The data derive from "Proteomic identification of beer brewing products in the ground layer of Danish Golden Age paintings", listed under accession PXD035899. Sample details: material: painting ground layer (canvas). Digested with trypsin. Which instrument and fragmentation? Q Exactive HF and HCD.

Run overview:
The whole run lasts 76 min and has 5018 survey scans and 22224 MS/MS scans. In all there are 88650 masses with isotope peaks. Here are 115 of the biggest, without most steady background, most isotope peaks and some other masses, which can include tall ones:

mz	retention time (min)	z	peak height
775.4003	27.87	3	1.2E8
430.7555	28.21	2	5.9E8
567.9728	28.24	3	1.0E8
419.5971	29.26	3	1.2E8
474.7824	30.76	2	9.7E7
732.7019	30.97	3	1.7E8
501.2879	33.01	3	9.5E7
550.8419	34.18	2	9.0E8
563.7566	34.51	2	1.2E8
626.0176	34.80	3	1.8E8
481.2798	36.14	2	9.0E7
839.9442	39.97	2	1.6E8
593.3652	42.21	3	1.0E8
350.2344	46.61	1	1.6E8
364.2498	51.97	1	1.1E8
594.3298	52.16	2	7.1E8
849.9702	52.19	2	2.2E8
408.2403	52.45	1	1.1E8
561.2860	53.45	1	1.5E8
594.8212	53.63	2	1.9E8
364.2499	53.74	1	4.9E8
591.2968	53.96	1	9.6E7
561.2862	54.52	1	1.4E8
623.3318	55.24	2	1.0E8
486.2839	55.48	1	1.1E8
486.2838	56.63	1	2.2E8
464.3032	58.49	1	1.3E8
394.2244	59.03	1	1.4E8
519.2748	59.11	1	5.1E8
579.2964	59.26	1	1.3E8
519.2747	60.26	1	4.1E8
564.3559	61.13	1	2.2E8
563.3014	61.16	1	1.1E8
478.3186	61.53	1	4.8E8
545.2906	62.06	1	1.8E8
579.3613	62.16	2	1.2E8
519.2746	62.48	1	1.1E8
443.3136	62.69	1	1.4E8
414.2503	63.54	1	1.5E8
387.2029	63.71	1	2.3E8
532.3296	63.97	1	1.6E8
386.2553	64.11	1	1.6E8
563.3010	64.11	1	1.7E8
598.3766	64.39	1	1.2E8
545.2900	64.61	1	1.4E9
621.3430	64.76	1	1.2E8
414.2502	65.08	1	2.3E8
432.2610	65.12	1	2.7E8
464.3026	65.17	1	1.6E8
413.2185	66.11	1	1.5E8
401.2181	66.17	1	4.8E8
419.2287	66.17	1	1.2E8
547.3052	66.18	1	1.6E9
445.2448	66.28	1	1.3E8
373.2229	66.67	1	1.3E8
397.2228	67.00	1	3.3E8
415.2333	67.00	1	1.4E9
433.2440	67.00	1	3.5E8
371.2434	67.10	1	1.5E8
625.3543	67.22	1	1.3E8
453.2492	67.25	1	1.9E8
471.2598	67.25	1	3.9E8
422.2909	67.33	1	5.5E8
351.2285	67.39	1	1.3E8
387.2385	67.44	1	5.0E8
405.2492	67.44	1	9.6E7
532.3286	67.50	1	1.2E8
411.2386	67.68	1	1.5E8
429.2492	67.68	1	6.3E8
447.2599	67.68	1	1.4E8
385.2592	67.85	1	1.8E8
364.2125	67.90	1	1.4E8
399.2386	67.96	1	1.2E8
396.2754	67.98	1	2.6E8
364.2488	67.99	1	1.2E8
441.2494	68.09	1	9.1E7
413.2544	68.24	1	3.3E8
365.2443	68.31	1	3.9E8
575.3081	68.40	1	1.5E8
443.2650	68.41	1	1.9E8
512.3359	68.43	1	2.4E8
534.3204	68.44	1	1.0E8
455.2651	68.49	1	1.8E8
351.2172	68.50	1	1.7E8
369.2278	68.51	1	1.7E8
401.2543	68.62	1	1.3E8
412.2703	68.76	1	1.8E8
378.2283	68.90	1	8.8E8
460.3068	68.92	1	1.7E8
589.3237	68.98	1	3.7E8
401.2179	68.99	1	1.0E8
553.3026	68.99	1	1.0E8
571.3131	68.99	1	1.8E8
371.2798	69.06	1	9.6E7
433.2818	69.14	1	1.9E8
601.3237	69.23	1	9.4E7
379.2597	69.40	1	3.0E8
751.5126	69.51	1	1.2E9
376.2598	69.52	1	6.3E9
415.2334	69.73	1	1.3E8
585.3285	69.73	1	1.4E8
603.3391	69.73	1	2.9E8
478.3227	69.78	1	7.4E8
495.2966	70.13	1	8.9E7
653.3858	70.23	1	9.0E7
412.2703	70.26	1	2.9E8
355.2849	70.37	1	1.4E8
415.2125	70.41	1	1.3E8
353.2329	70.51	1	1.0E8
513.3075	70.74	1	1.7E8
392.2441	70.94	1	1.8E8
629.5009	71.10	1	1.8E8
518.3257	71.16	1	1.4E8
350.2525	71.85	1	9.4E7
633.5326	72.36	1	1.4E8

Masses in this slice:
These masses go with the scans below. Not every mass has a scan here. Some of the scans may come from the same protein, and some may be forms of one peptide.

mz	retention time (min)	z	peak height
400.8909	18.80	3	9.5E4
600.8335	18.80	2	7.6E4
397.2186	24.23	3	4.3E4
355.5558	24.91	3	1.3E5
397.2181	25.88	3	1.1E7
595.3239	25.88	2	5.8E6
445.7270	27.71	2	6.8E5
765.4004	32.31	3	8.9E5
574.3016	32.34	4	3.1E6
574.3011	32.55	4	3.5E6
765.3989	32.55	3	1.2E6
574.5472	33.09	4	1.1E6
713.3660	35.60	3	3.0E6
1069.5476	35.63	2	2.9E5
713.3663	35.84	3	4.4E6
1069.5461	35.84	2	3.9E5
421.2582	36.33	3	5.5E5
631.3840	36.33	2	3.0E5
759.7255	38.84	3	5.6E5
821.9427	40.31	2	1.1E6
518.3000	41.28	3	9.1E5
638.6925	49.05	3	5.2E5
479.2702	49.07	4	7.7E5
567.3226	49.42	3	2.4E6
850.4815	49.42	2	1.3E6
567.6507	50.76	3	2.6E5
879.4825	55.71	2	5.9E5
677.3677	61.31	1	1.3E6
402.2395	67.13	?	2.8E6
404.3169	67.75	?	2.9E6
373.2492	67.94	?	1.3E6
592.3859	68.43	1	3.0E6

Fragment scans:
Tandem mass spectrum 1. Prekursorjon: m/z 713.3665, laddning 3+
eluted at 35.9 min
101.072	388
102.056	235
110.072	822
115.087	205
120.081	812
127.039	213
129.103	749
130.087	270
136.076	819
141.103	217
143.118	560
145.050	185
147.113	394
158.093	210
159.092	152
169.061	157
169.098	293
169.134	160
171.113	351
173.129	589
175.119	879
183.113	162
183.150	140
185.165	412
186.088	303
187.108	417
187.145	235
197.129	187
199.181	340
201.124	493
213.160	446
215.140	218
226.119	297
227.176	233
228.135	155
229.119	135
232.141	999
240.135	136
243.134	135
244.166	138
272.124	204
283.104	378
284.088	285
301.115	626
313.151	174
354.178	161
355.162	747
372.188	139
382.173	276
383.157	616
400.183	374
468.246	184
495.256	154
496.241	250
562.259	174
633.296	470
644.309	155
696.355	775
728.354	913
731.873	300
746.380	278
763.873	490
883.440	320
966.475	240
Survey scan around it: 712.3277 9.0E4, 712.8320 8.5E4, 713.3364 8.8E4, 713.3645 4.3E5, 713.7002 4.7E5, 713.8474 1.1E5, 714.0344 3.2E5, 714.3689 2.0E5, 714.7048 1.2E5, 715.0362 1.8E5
Proposed peptide: QGDVIVAPAGSIM[+15.9949]HLANTDGR
ID confidence: secure
Peaks accounted for: 175.119: y1, 232.141: y2, 562.259: y5, 633.296: y6, 746.380: y7, 883.440: y8, 644.309: y12(2+), 728.354: y14(2+), 763.873: y15(2+), 186.088: b2, 301.115: b3, 400.183: b4, 966.475: y9-CH4SO, 696.355: y14-CH4SO(2+), 731.873: y15-CH4SO(2+), 169.061: b2-NH3, 283.104: b3-H2O, 284.088: b3-NH3, 382.173: b4-H2O, 383.157: b4-NH3, 495.256: b5-H2O, 496.241: b5-NH3, 101.072: a1, 158.093: a2, 372.188: a4, 141.103: internal AP-CO, 143.118: internal VA-CO, 169.098: internal AP, 171.113: internal VA, 173.129: internal SI-CO, 183.113: internal SI-H2O, 185.165: internal VI-CO, 201.124: internal SI, 213.160: internal VI, 226.119: internal PAG, 240.135: internal APA, 272.124: internal GDV, 313.151: internal PAGS, 110.072: H immonium

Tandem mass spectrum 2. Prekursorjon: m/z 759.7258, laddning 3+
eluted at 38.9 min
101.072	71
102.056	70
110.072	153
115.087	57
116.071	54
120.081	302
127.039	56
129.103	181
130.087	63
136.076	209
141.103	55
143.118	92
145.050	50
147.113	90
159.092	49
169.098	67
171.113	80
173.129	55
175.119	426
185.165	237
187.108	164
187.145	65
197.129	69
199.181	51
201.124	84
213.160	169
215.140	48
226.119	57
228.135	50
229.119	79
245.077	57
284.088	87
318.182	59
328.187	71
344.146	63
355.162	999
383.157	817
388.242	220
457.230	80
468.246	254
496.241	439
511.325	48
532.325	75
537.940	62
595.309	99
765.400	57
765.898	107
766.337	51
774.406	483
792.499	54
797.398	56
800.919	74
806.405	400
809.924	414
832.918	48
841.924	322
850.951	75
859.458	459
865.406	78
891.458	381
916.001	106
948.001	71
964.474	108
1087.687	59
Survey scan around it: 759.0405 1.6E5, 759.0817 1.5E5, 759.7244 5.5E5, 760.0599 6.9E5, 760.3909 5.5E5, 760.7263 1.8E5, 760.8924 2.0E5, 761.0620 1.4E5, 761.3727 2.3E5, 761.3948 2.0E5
Proposed peptide: [-17.0265]-QGDVIVAPAGSIM[+15.9949]HLANTDGRR
ID confidence: probable
Peaks accounted for: 175.119: y1, 388.242: y3, 806.405: y15(2+), 841.924: y16(2+), 948.001: y18(2+), 284.088: b3, 383.157: b4, 496.241: b5, 595.309: b6, 891.458: b10, 774.406: y15-CH4SO(2+), 797.398: y15-H2O(2+), 809.924: y16-CH4SO(2+), 832.918: y16-H2O(2+), 916.001: y18-CH4SO(2+), 355.162: a4, 468.246: a5, 226.119: internal PAG, 328.187: internal DVI, 101.072: Q immonium, 110.072: H immonium

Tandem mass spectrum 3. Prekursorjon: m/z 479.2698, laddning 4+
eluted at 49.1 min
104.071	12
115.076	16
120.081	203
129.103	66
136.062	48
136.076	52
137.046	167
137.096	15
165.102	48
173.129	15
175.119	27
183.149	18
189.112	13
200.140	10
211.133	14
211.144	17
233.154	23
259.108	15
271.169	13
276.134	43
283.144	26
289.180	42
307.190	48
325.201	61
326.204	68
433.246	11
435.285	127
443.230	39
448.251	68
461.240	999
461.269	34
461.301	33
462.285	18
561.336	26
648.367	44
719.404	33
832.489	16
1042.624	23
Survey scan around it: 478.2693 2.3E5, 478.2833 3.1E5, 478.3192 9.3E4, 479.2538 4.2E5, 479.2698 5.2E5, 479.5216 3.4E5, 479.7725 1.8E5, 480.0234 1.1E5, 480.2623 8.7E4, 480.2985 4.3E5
Proposed peptide: FQYFSAKPLLASLSK[+58.0055]R
ID confidence: favoured
Peaks accounted for: 175.119: y1, 448.251: y3, 561.336: y4, 648.367: y5, 719.404: y6, 832.489: y7, 1042.624: y9, 276.134: b2, 259.108: b2-NH3, 120.081: F immonium, 136.076: Y immonium

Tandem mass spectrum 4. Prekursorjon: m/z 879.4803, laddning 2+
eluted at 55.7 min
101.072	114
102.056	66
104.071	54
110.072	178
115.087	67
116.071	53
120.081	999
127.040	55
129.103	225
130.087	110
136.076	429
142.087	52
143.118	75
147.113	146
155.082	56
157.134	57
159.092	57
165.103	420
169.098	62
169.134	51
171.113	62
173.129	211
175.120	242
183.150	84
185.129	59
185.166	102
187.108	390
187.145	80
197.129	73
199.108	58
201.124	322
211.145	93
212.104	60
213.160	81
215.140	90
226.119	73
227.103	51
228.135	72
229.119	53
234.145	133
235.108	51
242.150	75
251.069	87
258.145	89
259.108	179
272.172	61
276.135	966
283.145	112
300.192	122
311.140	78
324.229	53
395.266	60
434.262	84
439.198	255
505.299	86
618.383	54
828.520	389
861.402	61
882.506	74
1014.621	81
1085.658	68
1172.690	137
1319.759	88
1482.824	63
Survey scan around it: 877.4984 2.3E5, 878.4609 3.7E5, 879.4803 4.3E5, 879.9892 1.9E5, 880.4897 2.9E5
Proposed peptide: FQYFSAK[+58.0055]PLLASLSK
ID confidence: favoured
Peaks accounted for: 147.113: y1, 234.145: y2, 434.262: y4, 505.299: y5, 618.383: y6, 828.520: y8, 1014.621: y9, 1085.658: y10, 1172.690: y11, 1319.759: y12, 1482.824: y13, 276.135: b2, 439.198: b3, 129.103: y1-H2O, 130.087: y1-NH3, 259.108: b2-NH3, 157.134: internal LA-CO, 173.129: internal SL-CO, 183.150: internal PL-CO, 185.129: internal LA, 201.124: internal SL, 211.145: internal PL, 235.108: internal FS, 258.145: internal AK[+58.0055], 283.145: internal YF-CO, 311.140: internal YF, 324.229: internal PLL, 395.266: internal PLLA, 101.072: Q immonium, 120.081: F immonium, 136.076: Y immonium

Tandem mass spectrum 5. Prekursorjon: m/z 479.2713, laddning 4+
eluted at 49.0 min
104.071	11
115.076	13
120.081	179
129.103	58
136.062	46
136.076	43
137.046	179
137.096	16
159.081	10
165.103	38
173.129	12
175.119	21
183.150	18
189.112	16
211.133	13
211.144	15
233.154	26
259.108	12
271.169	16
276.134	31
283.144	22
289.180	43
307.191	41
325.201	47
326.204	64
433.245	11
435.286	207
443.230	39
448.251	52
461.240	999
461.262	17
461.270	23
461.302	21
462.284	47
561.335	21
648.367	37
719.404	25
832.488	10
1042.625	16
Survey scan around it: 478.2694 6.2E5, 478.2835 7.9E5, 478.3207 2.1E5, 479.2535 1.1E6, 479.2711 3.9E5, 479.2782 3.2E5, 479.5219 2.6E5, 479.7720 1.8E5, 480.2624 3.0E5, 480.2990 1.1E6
Proposed peptide: FQYFSAKPLLASLSK[+58.0055]R
ID confidence: favoured
Peaks accounted for: 175.119: y1, 448.251: y3, 561.335: y4, 648.367: y5, 719.404: y6, 832.488: y7, 1042.625: y9, 276.134: b2, 259.108: b2-NH3, 120.081: F immonium, 136.076: Y immonium

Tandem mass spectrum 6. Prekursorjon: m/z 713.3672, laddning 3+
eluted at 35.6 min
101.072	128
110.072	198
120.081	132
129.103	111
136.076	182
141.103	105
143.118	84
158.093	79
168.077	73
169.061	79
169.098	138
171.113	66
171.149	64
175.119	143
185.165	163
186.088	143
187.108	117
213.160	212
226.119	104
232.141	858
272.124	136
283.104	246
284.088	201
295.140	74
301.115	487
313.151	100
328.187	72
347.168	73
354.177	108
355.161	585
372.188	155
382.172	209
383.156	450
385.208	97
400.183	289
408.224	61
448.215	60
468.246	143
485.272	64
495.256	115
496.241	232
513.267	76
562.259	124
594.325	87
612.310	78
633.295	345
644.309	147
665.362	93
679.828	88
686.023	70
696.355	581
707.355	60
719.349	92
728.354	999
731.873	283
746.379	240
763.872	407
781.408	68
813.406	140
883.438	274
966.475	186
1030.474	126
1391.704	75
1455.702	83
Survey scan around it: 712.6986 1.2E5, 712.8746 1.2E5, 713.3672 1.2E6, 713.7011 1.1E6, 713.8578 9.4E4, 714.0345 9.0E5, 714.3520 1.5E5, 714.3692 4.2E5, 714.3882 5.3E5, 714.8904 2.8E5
The same precursor as scan 1 and at about the same time. Shared peaks include that scan's y2, y5, y6, y7, y8, y12(2+), y14(2+) and y15(2+).
Proposed peptide: QGDVIVAPAGSIM[+15.9949]HLANTDGR
ID confidence: secure
Peaks accounted for: 175.119: y1, 232.141: y2, 347.168: y3, 448.215: y4, 562.259: y5, 633.295: y6, 746.379: y7, 883.438: y8, 1030.474: y9, 644.309: y12(2+), 679.828: y13(2+), 1455.702: y14, 728.354: y14(2+), 763.872: y15(2+), 813.406: y16(2+), 186.088: b2, 301.115: b3, 400.183: b4, 513.267: b5, 966.475: y9-CH4SO, 612.310: y12-CH4SO(2+), 1391.704: y14-CH4SO, 696.355: y14-CH4SO(2+), 719.349: y14-H2O(2+), 731.873: y15-CH4SO(2+), 781.408: y16-CH4SO(2+), 168.077: b2-H2O, 169.061: b2-NH3, 283.104: b3-H2O, 284.088: b3-NH3, 382.172: b4-H2O, 383.156: b4-NH3, 495.256: b5-H2O, 496.241: b5-NH3, 594.325: b6-H2O, 665.362: b7-H2O, 101.072: a1, 158.093: a2, 372.188: a4, 485.272: a5, 707.355: p-H2O(3+), 141.103: internal AP-CO, 143.118: internal VA-CO, 169.098: internal AP, 171.113: internal VA, 185.165: internal VI-CO, 213.160: internal VI, 226.119: internal PAG, 272.124: internal GDV, 313.151: internal PAGS, 328.187: internal DVI, 385.208: internal GDVI, 110.072: H immonium

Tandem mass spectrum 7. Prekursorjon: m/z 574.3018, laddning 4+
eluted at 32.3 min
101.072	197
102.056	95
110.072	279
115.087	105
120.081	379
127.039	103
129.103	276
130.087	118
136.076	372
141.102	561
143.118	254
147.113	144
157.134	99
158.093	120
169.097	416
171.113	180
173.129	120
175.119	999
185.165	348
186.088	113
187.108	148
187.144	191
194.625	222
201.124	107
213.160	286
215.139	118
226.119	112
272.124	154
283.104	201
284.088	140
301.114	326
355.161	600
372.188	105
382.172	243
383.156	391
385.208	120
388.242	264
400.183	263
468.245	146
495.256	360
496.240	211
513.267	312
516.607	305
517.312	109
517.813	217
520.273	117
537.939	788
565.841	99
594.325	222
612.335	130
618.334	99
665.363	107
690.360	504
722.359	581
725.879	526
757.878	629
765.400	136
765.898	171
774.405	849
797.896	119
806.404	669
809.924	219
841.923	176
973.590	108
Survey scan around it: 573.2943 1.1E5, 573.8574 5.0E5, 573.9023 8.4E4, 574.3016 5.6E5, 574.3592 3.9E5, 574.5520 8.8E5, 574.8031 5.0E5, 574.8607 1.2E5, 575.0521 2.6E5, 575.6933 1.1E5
Against scan 2, this peptide measures about 17.02 Da heavier. Recurring here: that scan's y1, y3, y15(2+) and y16(2+). Moved by the same mass: that scan's b3 to 301.114, b4 to 400.183, b5 to 513.267, b6 to 612.335.
Proposed peptide: QGDVIVAPAGSIM[+15.9949]HLANTDGRR
ID confidence: secure
Peaks accounted for: 175.119: y1, 388.242: y3, 194.625: y3(2+), 130.087: y3(3+), 520.273: y9(2+), 722.359: y13(2+), 757.878: y14(2+), 806.404: y15(2+), 537.939: y15(3+), 841.923: y16(2+), 665.363: y19(3+), 186.088: b2, 301.114: b3, 400.183: b4, 513.267: b5, 612.335: b6, 690.360: y13-CH4SO(2+), 725.879: y14-CH4SO(2+), 774.405: y15-CH4SO(2+), 797.896: y15-NH3(2+), 809.924: y16-CH4SO(2+), 283.104: b3-H2O, 284.088: b3-NH3, 382.172: b4-H2O, 383.156: b4-NH3, 495.256: b5-H2O, 496.240: b5-NH3, 594.325: b6-H2O, 101.072: a1, 158.093: a2, 372.188: a4, 765.400: p(3+), 141.102: internal AP-CO, 143.118: internal VA-CO, 169.097: internal AP, 171.113: internal VA, 173.129: internal SI-CO, 185.165: internal VI-CO, 201.124: internal SI, 213.160: internal VI, 226.119: internal PAG, 272.124: internal GDV, 385.208: internal GDVI, 110.072: H immonium

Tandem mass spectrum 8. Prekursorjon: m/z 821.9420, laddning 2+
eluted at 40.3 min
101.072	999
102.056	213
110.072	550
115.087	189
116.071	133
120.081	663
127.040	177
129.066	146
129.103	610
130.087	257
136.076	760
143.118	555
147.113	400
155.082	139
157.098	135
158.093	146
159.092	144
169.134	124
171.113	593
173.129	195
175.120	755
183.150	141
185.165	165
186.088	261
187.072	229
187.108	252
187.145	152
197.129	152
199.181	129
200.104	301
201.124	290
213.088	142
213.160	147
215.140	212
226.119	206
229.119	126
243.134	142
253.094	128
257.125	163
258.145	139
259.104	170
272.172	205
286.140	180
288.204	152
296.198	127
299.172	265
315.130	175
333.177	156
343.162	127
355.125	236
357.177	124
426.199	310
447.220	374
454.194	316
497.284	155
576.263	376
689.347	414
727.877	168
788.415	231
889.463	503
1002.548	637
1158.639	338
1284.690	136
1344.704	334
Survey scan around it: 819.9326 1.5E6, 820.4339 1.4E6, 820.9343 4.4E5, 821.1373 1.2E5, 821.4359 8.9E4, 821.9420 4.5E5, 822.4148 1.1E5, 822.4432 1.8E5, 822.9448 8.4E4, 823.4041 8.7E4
Proposed peptide: VAQGEGVLTVIENGEK
ID confidence: secure
Peaks accounted for: 147.113: y1, 333.177: y3, 447.220: y4, 576.263: y5, 689.347: y6, 788.415: y7, 889.463: y8, 1002.548: y9, 1158.639: y11, 1344.704: y13, 171.113: b2, 299.172: b3, 129.103: y1-H2O, 130.087: y1-NH3, 258.145: y2-H2O, 727.877: y14-H2O(2+), 143.118: a2, 257.125: internal AQG, 286.140: internal EGV, 315.130: internal QGE, 343.162: internal GEGV, 357.177: internal IEN, 101.072: Q immonium, 102.056: E immonium

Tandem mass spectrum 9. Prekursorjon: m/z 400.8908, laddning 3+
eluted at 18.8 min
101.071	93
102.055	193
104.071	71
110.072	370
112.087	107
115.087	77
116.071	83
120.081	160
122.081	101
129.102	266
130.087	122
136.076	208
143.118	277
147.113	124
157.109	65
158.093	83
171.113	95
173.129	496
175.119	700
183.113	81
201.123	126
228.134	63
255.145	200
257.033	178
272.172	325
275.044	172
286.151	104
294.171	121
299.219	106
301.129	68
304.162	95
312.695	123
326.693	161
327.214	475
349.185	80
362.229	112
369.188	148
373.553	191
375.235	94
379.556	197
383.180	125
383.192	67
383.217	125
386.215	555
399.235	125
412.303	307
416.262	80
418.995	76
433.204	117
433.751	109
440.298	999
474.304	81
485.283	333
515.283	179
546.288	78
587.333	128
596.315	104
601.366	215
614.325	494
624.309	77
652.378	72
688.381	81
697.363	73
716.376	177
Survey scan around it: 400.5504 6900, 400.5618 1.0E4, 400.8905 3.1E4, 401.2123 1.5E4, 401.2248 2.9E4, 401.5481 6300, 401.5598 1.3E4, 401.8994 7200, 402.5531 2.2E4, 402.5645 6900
Proposed peptide: RVAIM[+15.9949]EVNPR
ID confidence: secure
Peaks accounted for: 175.119: y1, 272.172: y2, 386.215: y3, 485.283: y4, 614.325: y5, 327.214: b3, 440.298: b4, 587.333: b5, 294.171: b5(2+), 716.376: b6, 157.109: y1-H2O, 158.093: y1-NH3, 255.145: y2-NH3, 369.188: y3-NH3, 596.315: y5-H2O, 697.363: y6-CH4SO, 120.081: b2-NH3(2+), 652.378: b6-CH4SO, 299.219: a3, 412.303: a4, 688.381: a6, 379.556: p-CH4SO(3+), 143.118: internal VA-CO, 171.113: internal VA, 102.055: E immonium, 112.087: R-NH3 immonium

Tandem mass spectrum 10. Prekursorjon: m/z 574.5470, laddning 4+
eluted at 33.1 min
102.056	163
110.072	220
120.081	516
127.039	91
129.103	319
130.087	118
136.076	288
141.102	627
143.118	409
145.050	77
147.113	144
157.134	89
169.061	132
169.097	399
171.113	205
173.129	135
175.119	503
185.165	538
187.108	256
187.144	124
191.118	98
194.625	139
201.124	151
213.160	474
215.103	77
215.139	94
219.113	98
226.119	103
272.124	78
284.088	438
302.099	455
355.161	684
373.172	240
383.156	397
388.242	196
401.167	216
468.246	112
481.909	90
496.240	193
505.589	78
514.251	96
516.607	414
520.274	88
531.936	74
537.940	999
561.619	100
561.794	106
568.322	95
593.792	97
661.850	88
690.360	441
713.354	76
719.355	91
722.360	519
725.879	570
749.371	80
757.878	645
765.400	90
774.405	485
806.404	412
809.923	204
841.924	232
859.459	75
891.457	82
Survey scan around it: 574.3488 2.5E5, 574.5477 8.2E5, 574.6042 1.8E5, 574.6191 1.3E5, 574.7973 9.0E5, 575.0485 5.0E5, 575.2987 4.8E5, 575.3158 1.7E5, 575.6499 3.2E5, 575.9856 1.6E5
Proposed peptide: EGDVIVAPAGSIM[+15.9949]HLANTDGRR
ID confidence: secure
Peaks accounted for: 175.119: y1, 388.242: y3, 194.625: y3(2+), 130.087: y3(3+), 520.274: y9(2+), 593.792: y10(2+), 722.360: y13(2+), 481.909: y13(3+), 757.878: y14(2+), 505.589: y14(3+), 806.404: y15(2+), 537.940: y15(3+), 841.924: y16(2+), 561.619: y16(3+), 891.457: y17(2+), 302.099: b3, 401.167: b4, 514.251: b5, 561.794: y10-CH4SO(2+), 690.360: y13-CH4SO(2+), 713.354: y13-H2O(2+), 725.879: y14-CH4SO(2+), 749.371: y14-NH3(2+), 774.405: y15-CH4SO(2+), 809.923: y16-CH4SO(2+), 859.459: y17-CH4SO(2+), 169.061: b2-H2O, 284.088: b3-H2O, 383.156: b4-H2O, 496.240: b5-H2O, 102.056: a1, 373.172: a4, 141.102: internal AP-CO, 143.118: internal VA-CO, 169.097: internal AP, 171.113: internal VA, 173.129: internal SI-CO, 185.165: internal VI-CO, 187.108: internal DV-CO, 201.124: internal SI, 213.160: internal VI, 215.103: internal DV, 226.119: internal PAG, 272.124: internal GDV, 110.072: H immonium

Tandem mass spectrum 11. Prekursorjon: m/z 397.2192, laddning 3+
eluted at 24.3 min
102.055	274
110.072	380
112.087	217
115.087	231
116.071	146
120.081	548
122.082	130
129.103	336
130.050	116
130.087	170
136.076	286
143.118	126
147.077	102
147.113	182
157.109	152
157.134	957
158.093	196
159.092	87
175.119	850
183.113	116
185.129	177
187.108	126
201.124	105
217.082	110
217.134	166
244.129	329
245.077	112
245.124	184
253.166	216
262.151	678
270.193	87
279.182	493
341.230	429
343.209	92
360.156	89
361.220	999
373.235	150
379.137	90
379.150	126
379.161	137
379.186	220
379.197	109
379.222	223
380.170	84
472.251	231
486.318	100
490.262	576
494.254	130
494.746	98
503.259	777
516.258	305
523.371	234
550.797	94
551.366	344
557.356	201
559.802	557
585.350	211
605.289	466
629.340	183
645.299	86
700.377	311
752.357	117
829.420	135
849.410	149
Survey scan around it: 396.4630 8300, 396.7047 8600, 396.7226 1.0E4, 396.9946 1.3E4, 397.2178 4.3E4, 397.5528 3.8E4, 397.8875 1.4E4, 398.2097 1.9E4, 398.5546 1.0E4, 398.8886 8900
Proposed peptide: ALRPFDEVSR
ID confidence: secure
Peaks accounted for: 175.119: y1, 262.151: y2, 361.220: y3, 490.262: y4, 605.289: y5, 752.357: y6, 849.410: y7, 503.259: y8(2+), 559.802: y9(2+), 185.129: b2, 341.230: b3, 585.350: b5, 700.377: b6, 829.420: b7, 157.109: y1-H2O, 158.093: y1-NH3, 245.124: y2-NH3, 343.209: y3-H2O, 472.251: y4-H2O, 494.254: y8-H2O(2+), 494.746: y8-NH3(2+), 550.797: y9-H2O(2+), 157.134: a2, 557.356: a5, 187.108: internal VS, 217.082: internal DE-CO, 245.077: internal DE, 270.193: internal LR, 360.156: internal PFD, 516.258: internal RPFD, 102.055: E immonium, 112.087: R-NH3 immonium, 120.081: F immonium

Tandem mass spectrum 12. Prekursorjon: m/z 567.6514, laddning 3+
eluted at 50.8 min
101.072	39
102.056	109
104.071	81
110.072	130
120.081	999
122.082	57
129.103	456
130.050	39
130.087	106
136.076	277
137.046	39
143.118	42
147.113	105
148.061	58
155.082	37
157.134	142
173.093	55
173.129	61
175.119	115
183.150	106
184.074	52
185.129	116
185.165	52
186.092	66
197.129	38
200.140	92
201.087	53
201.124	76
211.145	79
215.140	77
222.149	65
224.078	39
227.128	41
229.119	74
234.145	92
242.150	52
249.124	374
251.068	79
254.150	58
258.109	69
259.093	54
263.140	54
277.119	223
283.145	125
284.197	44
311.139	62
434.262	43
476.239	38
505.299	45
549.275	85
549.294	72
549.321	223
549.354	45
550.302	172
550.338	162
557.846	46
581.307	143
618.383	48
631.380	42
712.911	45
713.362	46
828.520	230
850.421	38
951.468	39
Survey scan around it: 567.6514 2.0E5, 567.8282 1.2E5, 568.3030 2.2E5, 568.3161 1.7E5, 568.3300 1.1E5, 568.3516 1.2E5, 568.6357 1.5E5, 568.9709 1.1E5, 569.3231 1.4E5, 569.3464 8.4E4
Proposed peptide: FQ[+0.9840]YFSAKPLLASLSK
ID confidence: probable
Peaks accounted for: 147.113: y1, 234.145: y2, 434.262: y4, 505.299: y5, 618.383: y6, 828.520: y8, 557.846: y11(2+), 631.380: y12(2+), 712.911: y13(2+), 277.119: b2, 129.103: y1-H2O, 130.087: y1-NH3, 249.124: a2, 120.081: F immonium, 136.076: Y immonium

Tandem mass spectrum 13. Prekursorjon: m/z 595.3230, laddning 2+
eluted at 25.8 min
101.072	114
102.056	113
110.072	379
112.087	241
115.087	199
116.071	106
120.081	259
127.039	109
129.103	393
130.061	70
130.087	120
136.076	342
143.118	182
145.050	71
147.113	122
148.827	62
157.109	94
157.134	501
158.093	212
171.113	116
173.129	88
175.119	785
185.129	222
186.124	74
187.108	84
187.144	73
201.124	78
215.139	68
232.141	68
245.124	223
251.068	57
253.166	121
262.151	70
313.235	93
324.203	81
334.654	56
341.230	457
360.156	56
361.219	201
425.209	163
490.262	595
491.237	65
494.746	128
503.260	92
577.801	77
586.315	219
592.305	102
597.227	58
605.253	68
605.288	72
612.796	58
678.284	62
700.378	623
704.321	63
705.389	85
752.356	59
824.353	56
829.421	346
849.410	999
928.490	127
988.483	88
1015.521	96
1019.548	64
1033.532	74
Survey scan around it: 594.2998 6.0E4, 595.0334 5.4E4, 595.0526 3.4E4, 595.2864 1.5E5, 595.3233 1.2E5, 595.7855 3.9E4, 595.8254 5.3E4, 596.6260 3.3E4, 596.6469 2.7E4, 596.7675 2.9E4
Same neutral mass as scan 11, in a different charge state, but 2 min later. Shared peaks include scan 11's y1, y2, y3, y4, y5, y6, y7 and y8(2+).
Proposed peptide: ALRPFDEVSR
ID confidence: secure
Peaks accounted for: 175.119: y1, 262.151: y2, 361.219: y3, 490.262: y4, 605.288: y5, 752.356: y6, 849.410: y7, 425.209: y7(2+), 503.260: y8(2+), 185.129: b2, 341.230: b3, 700.378: b6, 829.421: b7, 928.490: b8, 1015.521: b9, 157.109: y1-H2O, 158.093: y1-NH3, 245.124: y2-NH3, 988.483: y8-NH3, 494.746: y8-NH3(2+), 324.203: b3-NH3, 157.134: a2, 313.235: a3, 586.315: p-H2O(2+), 187.108: internal VS, 360.156: internal PFD, 102.056: E immonium, 112.087: R-NH3 immonium, 120.081: F immonium

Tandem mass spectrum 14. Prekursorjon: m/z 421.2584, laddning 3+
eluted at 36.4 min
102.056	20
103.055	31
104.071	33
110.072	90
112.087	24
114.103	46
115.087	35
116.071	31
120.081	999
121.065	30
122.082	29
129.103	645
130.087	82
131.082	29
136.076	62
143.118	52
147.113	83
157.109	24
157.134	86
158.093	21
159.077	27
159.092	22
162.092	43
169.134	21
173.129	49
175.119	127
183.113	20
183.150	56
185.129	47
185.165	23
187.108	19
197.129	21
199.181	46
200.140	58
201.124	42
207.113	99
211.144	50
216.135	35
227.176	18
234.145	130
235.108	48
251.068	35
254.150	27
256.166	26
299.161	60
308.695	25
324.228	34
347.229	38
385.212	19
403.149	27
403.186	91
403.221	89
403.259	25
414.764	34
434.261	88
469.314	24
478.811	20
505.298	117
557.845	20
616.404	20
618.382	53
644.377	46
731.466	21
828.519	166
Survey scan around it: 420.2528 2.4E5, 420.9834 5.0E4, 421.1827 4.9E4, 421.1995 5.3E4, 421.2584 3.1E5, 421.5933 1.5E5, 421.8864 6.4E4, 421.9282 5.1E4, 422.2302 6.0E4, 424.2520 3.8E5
Compared with scan 12, this peptide measures about 439.18 Da lighter. Shared peaks include that scan's y1, y2, y4, y5, y6, y8 and y11(2+).
Proposed peptide: FSAKPLLASLSK
ID confidence: secure
Peaks accounted for: 147.113: y1, 234.145: y2, 347.229: y3, 434.261: y4, 505.298: y5, 618.382: y6, 731.466: y7, 828.519: y8, 414.764: y8(2+), 478.811: y9(2+), 557.845: y11(2+), 235.108: b2, 644.377: b6, 129.103: y1-H2O, 130.087: y1-NH3, 216.135: y2-H2O, 207.113: a2, 131.082: internal SA-CO, 157.134: internal LA-CO, 159.077: internal SA, 173.129: internal SL-CO, 183.113: internal SL-H2O, 183.150: internal PL-CO, 185.129: internal LA, 199.181: internal LL-CO, 200.140: internal AK, 201.124: internal SL, 211.144: internal PL, 227.176: internal LL, 324.228: internal PLL, 120.081: F immonium

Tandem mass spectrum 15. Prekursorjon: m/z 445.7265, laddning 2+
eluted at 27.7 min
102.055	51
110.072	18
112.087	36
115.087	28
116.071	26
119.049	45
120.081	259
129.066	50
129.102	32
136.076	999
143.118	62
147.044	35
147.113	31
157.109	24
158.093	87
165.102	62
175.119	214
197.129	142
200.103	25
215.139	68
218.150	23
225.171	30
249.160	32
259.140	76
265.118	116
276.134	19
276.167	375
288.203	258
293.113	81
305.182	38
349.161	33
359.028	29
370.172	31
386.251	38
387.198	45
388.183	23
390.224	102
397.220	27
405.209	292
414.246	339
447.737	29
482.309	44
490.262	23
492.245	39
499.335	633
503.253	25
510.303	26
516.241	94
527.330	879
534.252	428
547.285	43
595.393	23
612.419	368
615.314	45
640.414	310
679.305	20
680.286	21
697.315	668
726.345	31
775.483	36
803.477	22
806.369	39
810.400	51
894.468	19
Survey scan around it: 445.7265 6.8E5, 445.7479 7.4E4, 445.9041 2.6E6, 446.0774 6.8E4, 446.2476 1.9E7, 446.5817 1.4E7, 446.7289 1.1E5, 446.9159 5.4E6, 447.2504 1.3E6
Proposed peptide: no peptide assigned

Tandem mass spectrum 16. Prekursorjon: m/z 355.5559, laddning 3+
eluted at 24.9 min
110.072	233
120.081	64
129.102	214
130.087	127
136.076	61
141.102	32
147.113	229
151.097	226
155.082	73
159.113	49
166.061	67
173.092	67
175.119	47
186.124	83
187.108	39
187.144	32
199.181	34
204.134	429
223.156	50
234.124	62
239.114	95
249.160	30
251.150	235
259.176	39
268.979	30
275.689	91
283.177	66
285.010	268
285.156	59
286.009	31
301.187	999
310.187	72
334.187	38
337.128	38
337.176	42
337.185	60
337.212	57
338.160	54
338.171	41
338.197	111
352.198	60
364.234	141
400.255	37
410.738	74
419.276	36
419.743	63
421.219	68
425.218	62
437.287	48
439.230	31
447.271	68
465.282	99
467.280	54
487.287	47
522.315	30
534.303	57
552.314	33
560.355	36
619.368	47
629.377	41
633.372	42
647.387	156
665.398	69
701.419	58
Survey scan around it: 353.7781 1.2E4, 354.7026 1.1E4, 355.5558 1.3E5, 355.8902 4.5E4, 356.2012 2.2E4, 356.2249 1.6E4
Proposed peptide: ILHTISVPGK
ID confidence: secure
Peaks accounted for: 147.113: y1, 204.134: y2, 301.187: y3, 151.097: y3(2+), 400.255: y4, 487.287: y5, 701.419: y7, 419.743: y8(2+), 364.234: b3, 465.282: b4, 665.398: b6, 129.102: y1-H2O, 130.087: y1-NH3, 186.124: y2-H2O, 187.108: y2-NH3, 283.177: y3-H2O, 410.738: y8-H2O(2+), 467.280: y9-H2O(2+), 447.271: b4-H2O, 560.355: b5-H2O, 647.387: b6-H2O, 199.181: a2, 437.287: a4, 155.082: internal PG, 223.156: internal LH-CO, 239.114: internal HT, 251.150: internal LH, 334.187: internal LHT-H2O, 352.198: internal LHT, 439.230: internal HTIS, 110.072: H immonium

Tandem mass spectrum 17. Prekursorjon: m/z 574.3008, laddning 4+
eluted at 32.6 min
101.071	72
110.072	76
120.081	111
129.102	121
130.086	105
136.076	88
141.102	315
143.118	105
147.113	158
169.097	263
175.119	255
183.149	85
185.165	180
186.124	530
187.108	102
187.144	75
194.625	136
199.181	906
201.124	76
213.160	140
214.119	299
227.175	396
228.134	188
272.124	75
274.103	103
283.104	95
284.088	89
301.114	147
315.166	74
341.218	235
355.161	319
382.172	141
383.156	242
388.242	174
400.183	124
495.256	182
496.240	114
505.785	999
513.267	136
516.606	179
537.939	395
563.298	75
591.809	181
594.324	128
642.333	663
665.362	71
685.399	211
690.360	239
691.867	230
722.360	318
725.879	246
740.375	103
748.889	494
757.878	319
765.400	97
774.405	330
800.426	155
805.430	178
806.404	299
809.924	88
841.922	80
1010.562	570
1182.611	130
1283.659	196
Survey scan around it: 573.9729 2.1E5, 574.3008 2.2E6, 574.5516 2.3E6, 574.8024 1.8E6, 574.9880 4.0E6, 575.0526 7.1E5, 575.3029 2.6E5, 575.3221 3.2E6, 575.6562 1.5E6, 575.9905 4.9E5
The same precursor as scan 7 and at about the same time. Shared peaks include scan 7's y3(2+), y3(3+), y13(2+), y14(2+), y15(2+), y15(3+), y16(2+) and y19(3+).
Proposed peptide: QGDVIVAPAGSIM[+15.9949]HLANTDGRR
ID confidence: probable
Peaks accounted for: 175.119: y1, 388.242: y3, 194.625: y3(2+), 130.086: y3(3+), 722.360: y13(2+), 757.878: y14(2+), 806.404: y15(2+), 537.939: y15(3+), 841.922: y16(2+), 665.362: y19(3+), 301.114: b3, 400.183: b4, 513.267: b5, 690.360: y13-CH4SO(2+), 725.879: y14-CH4SO(2+), 774.405: y15-CH4SO(2+), 809.924: y16-CH4SO(2+), 283.104: b3-H2O, 284.088: b3-NH3, 382.172: b4-H2O, 383.156: b4-NH3, 495.256: b5-H2O, 496.240: b5-NH3, 594.324: b6-H2O, 101.071: a1, 272.124: internal GDV, 274.103: internal TDG, 110.072: H immonium

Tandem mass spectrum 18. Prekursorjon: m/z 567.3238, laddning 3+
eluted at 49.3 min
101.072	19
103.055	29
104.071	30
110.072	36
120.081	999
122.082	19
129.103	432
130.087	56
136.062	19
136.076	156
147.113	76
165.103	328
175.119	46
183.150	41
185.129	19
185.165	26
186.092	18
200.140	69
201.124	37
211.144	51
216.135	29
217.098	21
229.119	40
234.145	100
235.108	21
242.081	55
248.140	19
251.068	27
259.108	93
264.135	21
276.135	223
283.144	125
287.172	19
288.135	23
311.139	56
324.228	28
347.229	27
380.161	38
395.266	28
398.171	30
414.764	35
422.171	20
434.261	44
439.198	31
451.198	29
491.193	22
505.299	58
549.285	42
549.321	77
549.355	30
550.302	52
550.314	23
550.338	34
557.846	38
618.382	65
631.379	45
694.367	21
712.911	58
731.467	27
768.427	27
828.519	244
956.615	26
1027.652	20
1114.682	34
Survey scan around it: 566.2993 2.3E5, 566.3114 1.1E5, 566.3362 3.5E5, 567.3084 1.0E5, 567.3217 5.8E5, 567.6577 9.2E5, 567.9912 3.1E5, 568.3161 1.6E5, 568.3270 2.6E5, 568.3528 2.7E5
Against scan 12, the neutral mass is about 0.98 Da lighter. Recurring here: that scan's y2, y4, y5, y6, y8, y11(2+), y12(2+) and y13(2+). Shifted by that mass: that scan's b2 to 276.135.
Proposed peptide: FQYFSAKPLLASLSK
ID confidence: secure
Peaks accounted for: 147.113: y1, 234.145: y2, 347.229: y3, 434.261: y4, 505.299: y5, 618.382: y6, 731.467: y7, 828.519: y8, 414.764: y8(2+), 956.615: y9, 1027.652: y10, 1114.682: y11, 557.846: y11(2+), 631.379: y12(2+), 712.911: y13(2+), 276.135: b2, 439.198: b3, 129.103: y1-H2O, 130.087: y1-NH3, 216.135: y2-H2O, 259.108: b2-NH3, 422.171: b3-NH3, 248.140: a2, 183.150: internal PL-CO, 185.129: internal LA, 200.140: internal AK, 201.124: internal SL, 211.144: internal PL, 217.098: internal FS-H2O, 235.108: internal FS, 283.144: internal YF-CO, 287.172: internal SAK, 311.139: internal YF, 324.228: internal PLL, 380.161: internal YFS-H2O, 395.266: internal PLLA, 398.171: internal YFS, 101.072: Q immonium, 120.081: F immonium, 136.076: Y immonium

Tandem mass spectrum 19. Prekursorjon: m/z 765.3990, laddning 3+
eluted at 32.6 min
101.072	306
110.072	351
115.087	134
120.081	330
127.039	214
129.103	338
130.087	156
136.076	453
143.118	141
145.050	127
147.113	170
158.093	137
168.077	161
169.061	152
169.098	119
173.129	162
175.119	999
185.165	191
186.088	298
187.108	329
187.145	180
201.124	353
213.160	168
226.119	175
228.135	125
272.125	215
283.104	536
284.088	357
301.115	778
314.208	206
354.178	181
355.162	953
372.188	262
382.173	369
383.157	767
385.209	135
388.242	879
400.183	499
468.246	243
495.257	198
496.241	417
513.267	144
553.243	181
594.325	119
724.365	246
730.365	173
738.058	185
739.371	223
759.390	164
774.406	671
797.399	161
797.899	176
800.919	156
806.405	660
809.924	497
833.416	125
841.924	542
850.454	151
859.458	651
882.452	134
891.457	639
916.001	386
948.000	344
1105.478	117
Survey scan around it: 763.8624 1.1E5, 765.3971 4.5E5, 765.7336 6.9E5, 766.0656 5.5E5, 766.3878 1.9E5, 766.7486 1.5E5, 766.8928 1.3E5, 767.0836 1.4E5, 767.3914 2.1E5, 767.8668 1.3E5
Same neutral mass as scan 17, at another charge and at about the same time. The peaks in common include scan 17's b3, b4, b5, y1, y3, y15(2+) and y16(2+).
Proposed peptide: QGDVIVAPAGSIM[+15.9949]HLANTDGRR
ID confidence: probable
Peaks accounted for: 175.119: y1, 388.242: y3, 806.405: y15(2+), 841.924: y16(2+), 891.457: y17(2+), 948.000: y18(2+), 186.088: b2, 301.115: b3, 400.183: b4, 513.267: b5, 774.406: y15-CH4SO(2+), 797.399: y15-H2O(2+), 797.899: y15-NH3(2+), 809.924: y16-CH4SO(2+), 833.416: y16-NH3(2+), 859.458: y17-CH4SO(2+), 882.452: y17-H2O(2+), 916.001: y18-CH4SO(2+), 168.077: b2-H2O, 169.061: b2-NH3, 283.104: b3-H2O, 284.088: b3-NH3, 382.173: b4-H2O, 383.157: b4-NH3, 495.257: b5-H2O, 496.241: b5-NH3, 594.325: b6-H2O, 101.072: a1, 158.093: a2, 372.188: a4, 759.390: p-H2O(3+), 169.098: internal AP, 173.129: internal SI-CO, 185.165: internal VI-CO, 201.124: internal SI, 213.160: internal VI, 226.119: internal PAG, 272.125: internal GDV, 385.209: internal GDVI, 110.072: H immonium

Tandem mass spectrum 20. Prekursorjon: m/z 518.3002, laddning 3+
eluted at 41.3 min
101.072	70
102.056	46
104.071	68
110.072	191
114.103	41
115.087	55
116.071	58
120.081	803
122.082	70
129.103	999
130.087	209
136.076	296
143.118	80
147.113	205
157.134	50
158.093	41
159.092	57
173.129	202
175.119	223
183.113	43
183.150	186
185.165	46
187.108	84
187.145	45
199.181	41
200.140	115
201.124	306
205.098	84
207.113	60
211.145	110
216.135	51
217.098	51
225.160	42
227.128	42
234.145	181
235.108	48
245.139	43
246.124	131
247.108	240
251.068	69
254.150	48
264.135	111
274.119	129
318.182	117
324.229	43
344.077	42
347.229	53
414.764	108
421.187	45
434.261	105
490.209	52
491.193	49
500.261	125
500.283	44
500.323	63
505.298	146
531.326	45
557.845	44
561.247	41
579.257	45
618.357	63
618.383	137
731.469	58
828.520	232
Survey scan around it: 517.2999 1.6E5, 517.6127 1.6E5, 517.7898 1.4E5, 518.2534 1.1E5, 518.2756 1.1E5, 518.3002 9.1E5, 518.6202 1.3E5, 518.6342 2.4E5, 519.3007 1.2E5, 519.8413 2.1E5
Compared with scan 18, this peptide measures about 147.07 Da lighter. The peaks in common include that scan's y3, y4, y5, y6, y7, y8, y8(2+) and y11(2+).
Proposed peptide: QYFSAKPLLASLSK
ID confidence: secure
Peaks accounted for: 147.113: y1, 234.145: y2, 347.229: y3, 434.261: y4, 505.298: y5, 618.383: y6, 731.469: y7, 828.520: y8, 414.764: y8(2+), 557.845: y11(2+), 129.103: y1-H2O, 130.087: y1-NH3, 216.135: y2-H2O, 274.119: b2-H2O, 421.187: b3-H2O, 579.257: b5-H2O, 101.072: a1, 264.135: a2, 324.229: internal PLL, 120.081: F immonium, 136.076: Y immonium

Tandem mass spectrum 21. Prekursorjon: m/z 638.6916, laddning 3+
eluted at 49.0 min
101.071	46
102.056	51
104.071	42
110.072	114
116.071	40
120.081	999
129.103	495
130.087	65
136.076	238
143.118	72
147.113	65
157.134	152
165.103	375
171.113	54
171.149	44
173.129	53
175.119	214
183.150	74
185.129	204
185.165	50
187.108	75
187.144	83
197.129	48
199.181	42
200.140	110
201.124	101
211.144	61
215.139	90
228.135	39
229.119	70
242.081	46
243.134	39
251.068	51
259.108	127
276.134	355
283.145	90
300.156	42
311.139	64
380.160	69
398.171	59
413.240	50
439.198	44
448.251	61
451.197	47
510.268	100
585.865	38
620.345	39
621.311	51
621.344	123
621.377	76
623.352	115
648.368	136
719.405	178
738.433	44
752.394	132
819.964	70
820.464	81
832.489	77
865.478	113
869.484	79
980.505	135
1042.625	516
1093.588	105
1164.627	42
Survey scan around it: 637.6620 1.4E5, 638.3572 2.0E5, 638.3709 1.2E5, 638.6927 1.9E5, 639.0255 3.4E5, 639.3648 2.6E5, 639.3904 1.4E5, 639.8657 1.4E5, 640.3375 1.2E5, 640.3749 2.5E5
Compared with scan 18, this peptide measures about 214.10 Da heavier. Recurring here: that scan's b2 and b3. Shifted by that mass: scan 18's y2 to 448.251 (y3 here), y4 to 648.368 (y5 here), y5 to 719.405 (y6 here), y6 to 832.489 (y7 here), y8 to 1042.625 (y9 here).
Proposed peptide: FQYFSAKPLLASLSK[+58.0055]R
ID confidence: favoured
Peaks accounted for: 175.119: y1, 448.251: y3, 648.368: y5, 719.405: y6, 832.489: y7, 1042.625: y9, 585.865: y10(2+), 621.377: y11(2+), 738.433: y13(2+), 819.964: y14(2+), 276.134: b2, 439.198: b3, 259.108: b2-NH3, 157.134: internal LA-CO, 173.129: internal SL-CO, 183.150: internal PL-CO, 185.129: internal LA, 200.140: internal AK, 201.124: internal SL, 211.144: internal PL, 283.145: internal YF-CO, 311.139: internal YF, 380.160: internal YFS-H2O, 398.171: internal YFS, 101.071: Q immonium, 120.081: F immonium, 136.076: Y immonium, 820.464: y14(2+) iso1

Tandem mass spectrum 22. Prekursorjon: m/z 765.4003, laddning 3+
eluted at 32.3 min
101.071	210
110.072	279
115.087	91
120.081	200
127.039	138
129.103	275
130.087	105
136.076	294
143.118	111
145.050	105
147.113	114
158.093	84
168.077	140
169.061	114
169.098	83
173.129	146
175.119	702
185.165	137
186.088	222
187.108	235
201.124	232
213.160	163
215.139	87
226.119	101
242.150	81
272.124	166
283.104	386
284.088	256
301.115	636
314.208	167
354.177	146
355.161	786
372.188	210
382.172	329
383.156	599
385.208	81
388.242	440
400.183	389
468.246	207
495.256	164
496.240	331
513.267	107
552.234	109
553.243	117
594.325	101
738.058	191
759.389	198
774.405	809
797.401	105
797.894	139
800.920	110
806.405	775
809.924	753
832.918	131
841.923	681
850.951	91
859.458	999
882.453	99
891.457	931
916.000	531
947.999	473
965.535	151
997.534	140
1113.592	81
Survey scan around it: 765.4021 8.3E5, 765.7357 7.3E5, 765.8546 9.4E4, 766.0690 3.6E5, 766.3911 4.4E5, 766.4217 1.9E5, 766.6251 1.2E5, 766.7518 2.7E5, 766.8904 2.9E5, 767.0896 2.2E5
The same neutral mass as scan 7, at another charge and at about the same time. Shared peaks include that scan's b2, b3, b4, b5, y1, y3, y15(2+) and y16(2+).
Proposed peptide: QGDVIVAPAGSIM[+15.9949]HLANTDGRR
ID confidence: probable
Peaks accounted for: 175.119: y1, 388.242: y3, 806.405: y15(2+), 841.923: y16(2+), 891.457: y17(2+), 947.999: y18(2+), 997.534: y19(2+), 186.088: b2, 301.115: b3, 400.183: b4, 513.267: b5, 774.405: y15-CH4SO(2+), 797.401: y15-H2O(2+), 797.894: y15-NH3(2+), 809.924: y16-CH4SO(2+), 832.918: y16-H2O(2+), 859.458: y17-CH4SO(2+), 882.453: y17-H2O(2+), 916.000: y18-CH4SO(2+), 965.535: y19-CH4SO(2+), 168.077: b2-H2O, 169.061: b2-NH3, 283.104: b3-H2O, 284.088: b3-NH3, 382.172: b4-H2O, 383.156: b4-NH3, 495.256: b5-H2O, 496.240: b5-NH3, 594.325: b6-H2O, 101.071: a1, 158.093: a2, 372.188: a4, 759.389: p-H2O(3+), 169.098: internal AP, 173.129: internal SI-CO, 185.165: internal VI-CO, 201.124: internal SI, 213.160: internal VI, 226.119: internal PAG, 272.124: internal GDV, 385.208: internal GDVI, 110.072: H immonium

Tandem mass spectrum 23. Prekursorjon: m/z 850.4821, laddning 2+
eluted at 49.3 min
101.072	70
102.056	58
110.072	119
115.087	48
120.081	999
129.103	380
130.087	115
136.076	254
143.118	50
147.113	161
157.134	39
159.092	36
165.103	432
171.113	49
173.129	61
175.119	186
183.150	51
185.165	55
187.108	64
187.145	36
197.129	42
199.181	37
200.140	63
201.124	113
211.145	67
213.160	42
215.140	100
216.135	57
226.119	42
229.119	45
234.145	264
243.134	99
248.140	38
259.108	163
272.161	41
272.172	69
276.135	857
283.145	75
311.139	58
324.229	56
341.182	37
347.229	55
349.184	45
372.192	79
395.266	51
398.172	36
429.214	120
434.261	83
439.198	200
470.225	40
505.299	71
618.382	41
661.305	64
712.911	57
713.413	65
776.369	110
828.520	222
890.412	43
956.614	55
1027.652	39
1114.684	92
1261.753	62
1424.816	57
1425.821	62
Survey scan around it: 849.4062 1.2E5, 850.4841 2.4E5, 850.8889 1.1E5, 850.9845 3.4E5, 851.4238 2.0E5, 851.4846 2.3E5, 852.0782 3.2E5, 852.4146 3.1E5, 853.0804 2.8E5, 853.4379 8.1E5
Same neutral mass as scan 18, at another charge and at about the same time. The peaks in common include scan 18's y4, y5, y6, y8, y9, y10, y11 and y13(2+).
Proposed peptide: FQYFSAKPLLASLSK
ID confidence: secure
Peaks accounted for: 147.113: y1, 234.145: y2, 347.229: y3, 434.261: y4, 505.299: y5, 618.382: y6, 828.520: y8, 956.614: y9, 1027.652: y10, 1114.684: y11, 1261.753: y12, 1424.816: y13, 712.911: y13(2+), 276.135: b2, 439.198: b3, 129.103: y1-H2O, 130.087: y1-NH3, 216.135: y2-H2O, 259.108: b2-NH3, 248.140: a2, 173.129: internal SL-CO, 183.150: internal PL-CO, 200.140: internal AK, 201.124: internal SL, 211.145: internal PL, 272.161: internal LAS, 283.145: internal YF-CO, 311.139: internal YF, 324.229: internal PLL, 395.266: internal PLLA, 398.172: internal YFS, 101.072: Q immonium, 120.081: F immonium, 136.076: Y immonium, 713.413: y13(2+) iso1, 1425.821: y13 iso1

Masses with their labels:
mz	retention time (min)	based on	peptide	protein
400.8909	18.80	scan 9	RVAIM[+15.9949]EVNPR	Globulin-3A (I6QQ39)
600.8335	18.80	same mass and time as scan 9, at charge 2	RVAIM[+15.9949]EVNPR	Globulin-3A (I6QQ39)
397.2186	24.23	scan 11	ALRPFDEVSR	Globulin-3A (I6QQ39)
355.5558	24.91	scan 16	ILHTISVPGK	Globulin-3A (I6QQ39)
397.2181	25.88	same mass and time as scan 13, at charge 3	ALRPFDEVSR	Globulin-3A (I6QQ39)
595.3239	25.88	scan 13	ALRPFDEVSR	Globulin-3A (I6QQ39)
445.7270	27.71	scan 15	not assigned	-
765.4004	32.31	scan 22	QGDVIVAPAGSIM[+15.9949]HLANTDGRR	Globulin-3A (I6QQ39)
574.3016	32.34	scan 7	QGDVIVAPAGSIM[+15.9949]HLANTDGRR	Globulin-3A (I6QQ39)
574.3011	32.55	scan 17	QGDVIVAPAGSIM[+15.9949]HLANTDGRR	Globulin-3A (I6QQ39)
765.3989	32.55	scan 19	QGDVIVAPAGSIM[+15.9949]HLANTDGRR	Globulin-3A (I6QQ39)
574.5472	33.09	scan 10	EGDVIVAPAGSIM[+15.9949]HLANTDGRR	Globulin-3A (I6QQ39) (or a close relative)
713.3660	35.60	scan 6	QGDVIVAPAGSIM[+15.9949]HLANTDGR	Globulin-3A (I6QQ39)
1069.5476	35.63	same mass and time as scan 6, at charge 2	QGDVIVAPAGSIM[+15.9949]HLANTDGR	Globulin-3A (I6QQ39)
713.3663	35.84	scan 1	QGDVIVAPAGSIM[+15.9949]HLANTDGR	Globulin-3A (I6QQ39)
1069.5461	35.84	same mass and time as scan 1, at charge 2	QGDVIVAPAGSIM[+15.9949]HLANTDGR	Globulin-3A (I6QQ39)
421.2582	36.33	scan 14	FSAKPLLASLSK	Globulin-3A (I6QQ39)
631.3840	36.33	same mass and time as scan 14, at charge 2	FSAKPLLASLSK	Globulin-3A (I6QQ39)
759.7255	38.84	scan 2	[-17.0265]-QGDVIVAPAGSIM[+15.9949]HLANTDGRR	Globulin-3A (I6QQ39)
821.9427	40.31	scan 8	VAQGEGVLTVIENGEK	Globulin-3A (I6QQ39)
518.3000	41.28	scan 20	QYFSAKPLLASLSK	Globulin-3A (I6QQ39)
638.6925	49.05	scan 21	FQYFSAKPLLASLSK[+58.0055]R (uncertain)	Globulin-3A (I6QQ39), if the peptide is right
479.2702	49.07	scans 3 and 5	FQYFSAKPLLASLSK[+58.0055]R (uncertain)	Globulin-3A (I6QQ39), if the peptide is right
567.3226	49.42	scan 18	FQYFSAKPLLASLSK	Globulin-3A (I6QQ39)
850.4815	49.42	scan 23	FQYFSAKPLLASLSK	Globulin-3A (I6QQ39)
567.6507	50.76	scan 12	FQ[+0.9840]YFSAKPLLASLSK	Globulin-3A (I6QQ39)
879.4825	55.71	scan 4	FQYFSAK[+58.0055]PLLASLSK (uncertain)	Globulin-3A (I6QQ39), if the peptide is right
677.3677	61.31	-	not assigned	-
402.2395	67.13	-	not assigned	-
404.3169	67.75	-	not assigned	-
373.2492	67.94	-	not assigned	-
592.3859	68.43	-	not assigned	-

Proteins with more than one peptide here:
- Scans 1, 2, 6, 7, 8, 9, 10, 11, 12, 13, 14, 16, 17, 18, 19, 20, 22 and 23: 10 peptides of Globulin-3A (LOC101290596, I6QQ39, Triticum aestivum). These scans cover residues 154-163, 172-181, 197-212, 219-240 and 247-271 of its 588 residues. 1 of the peptides could also come from a close relative. Scans 3, 4, 5 and 21 may belong here too.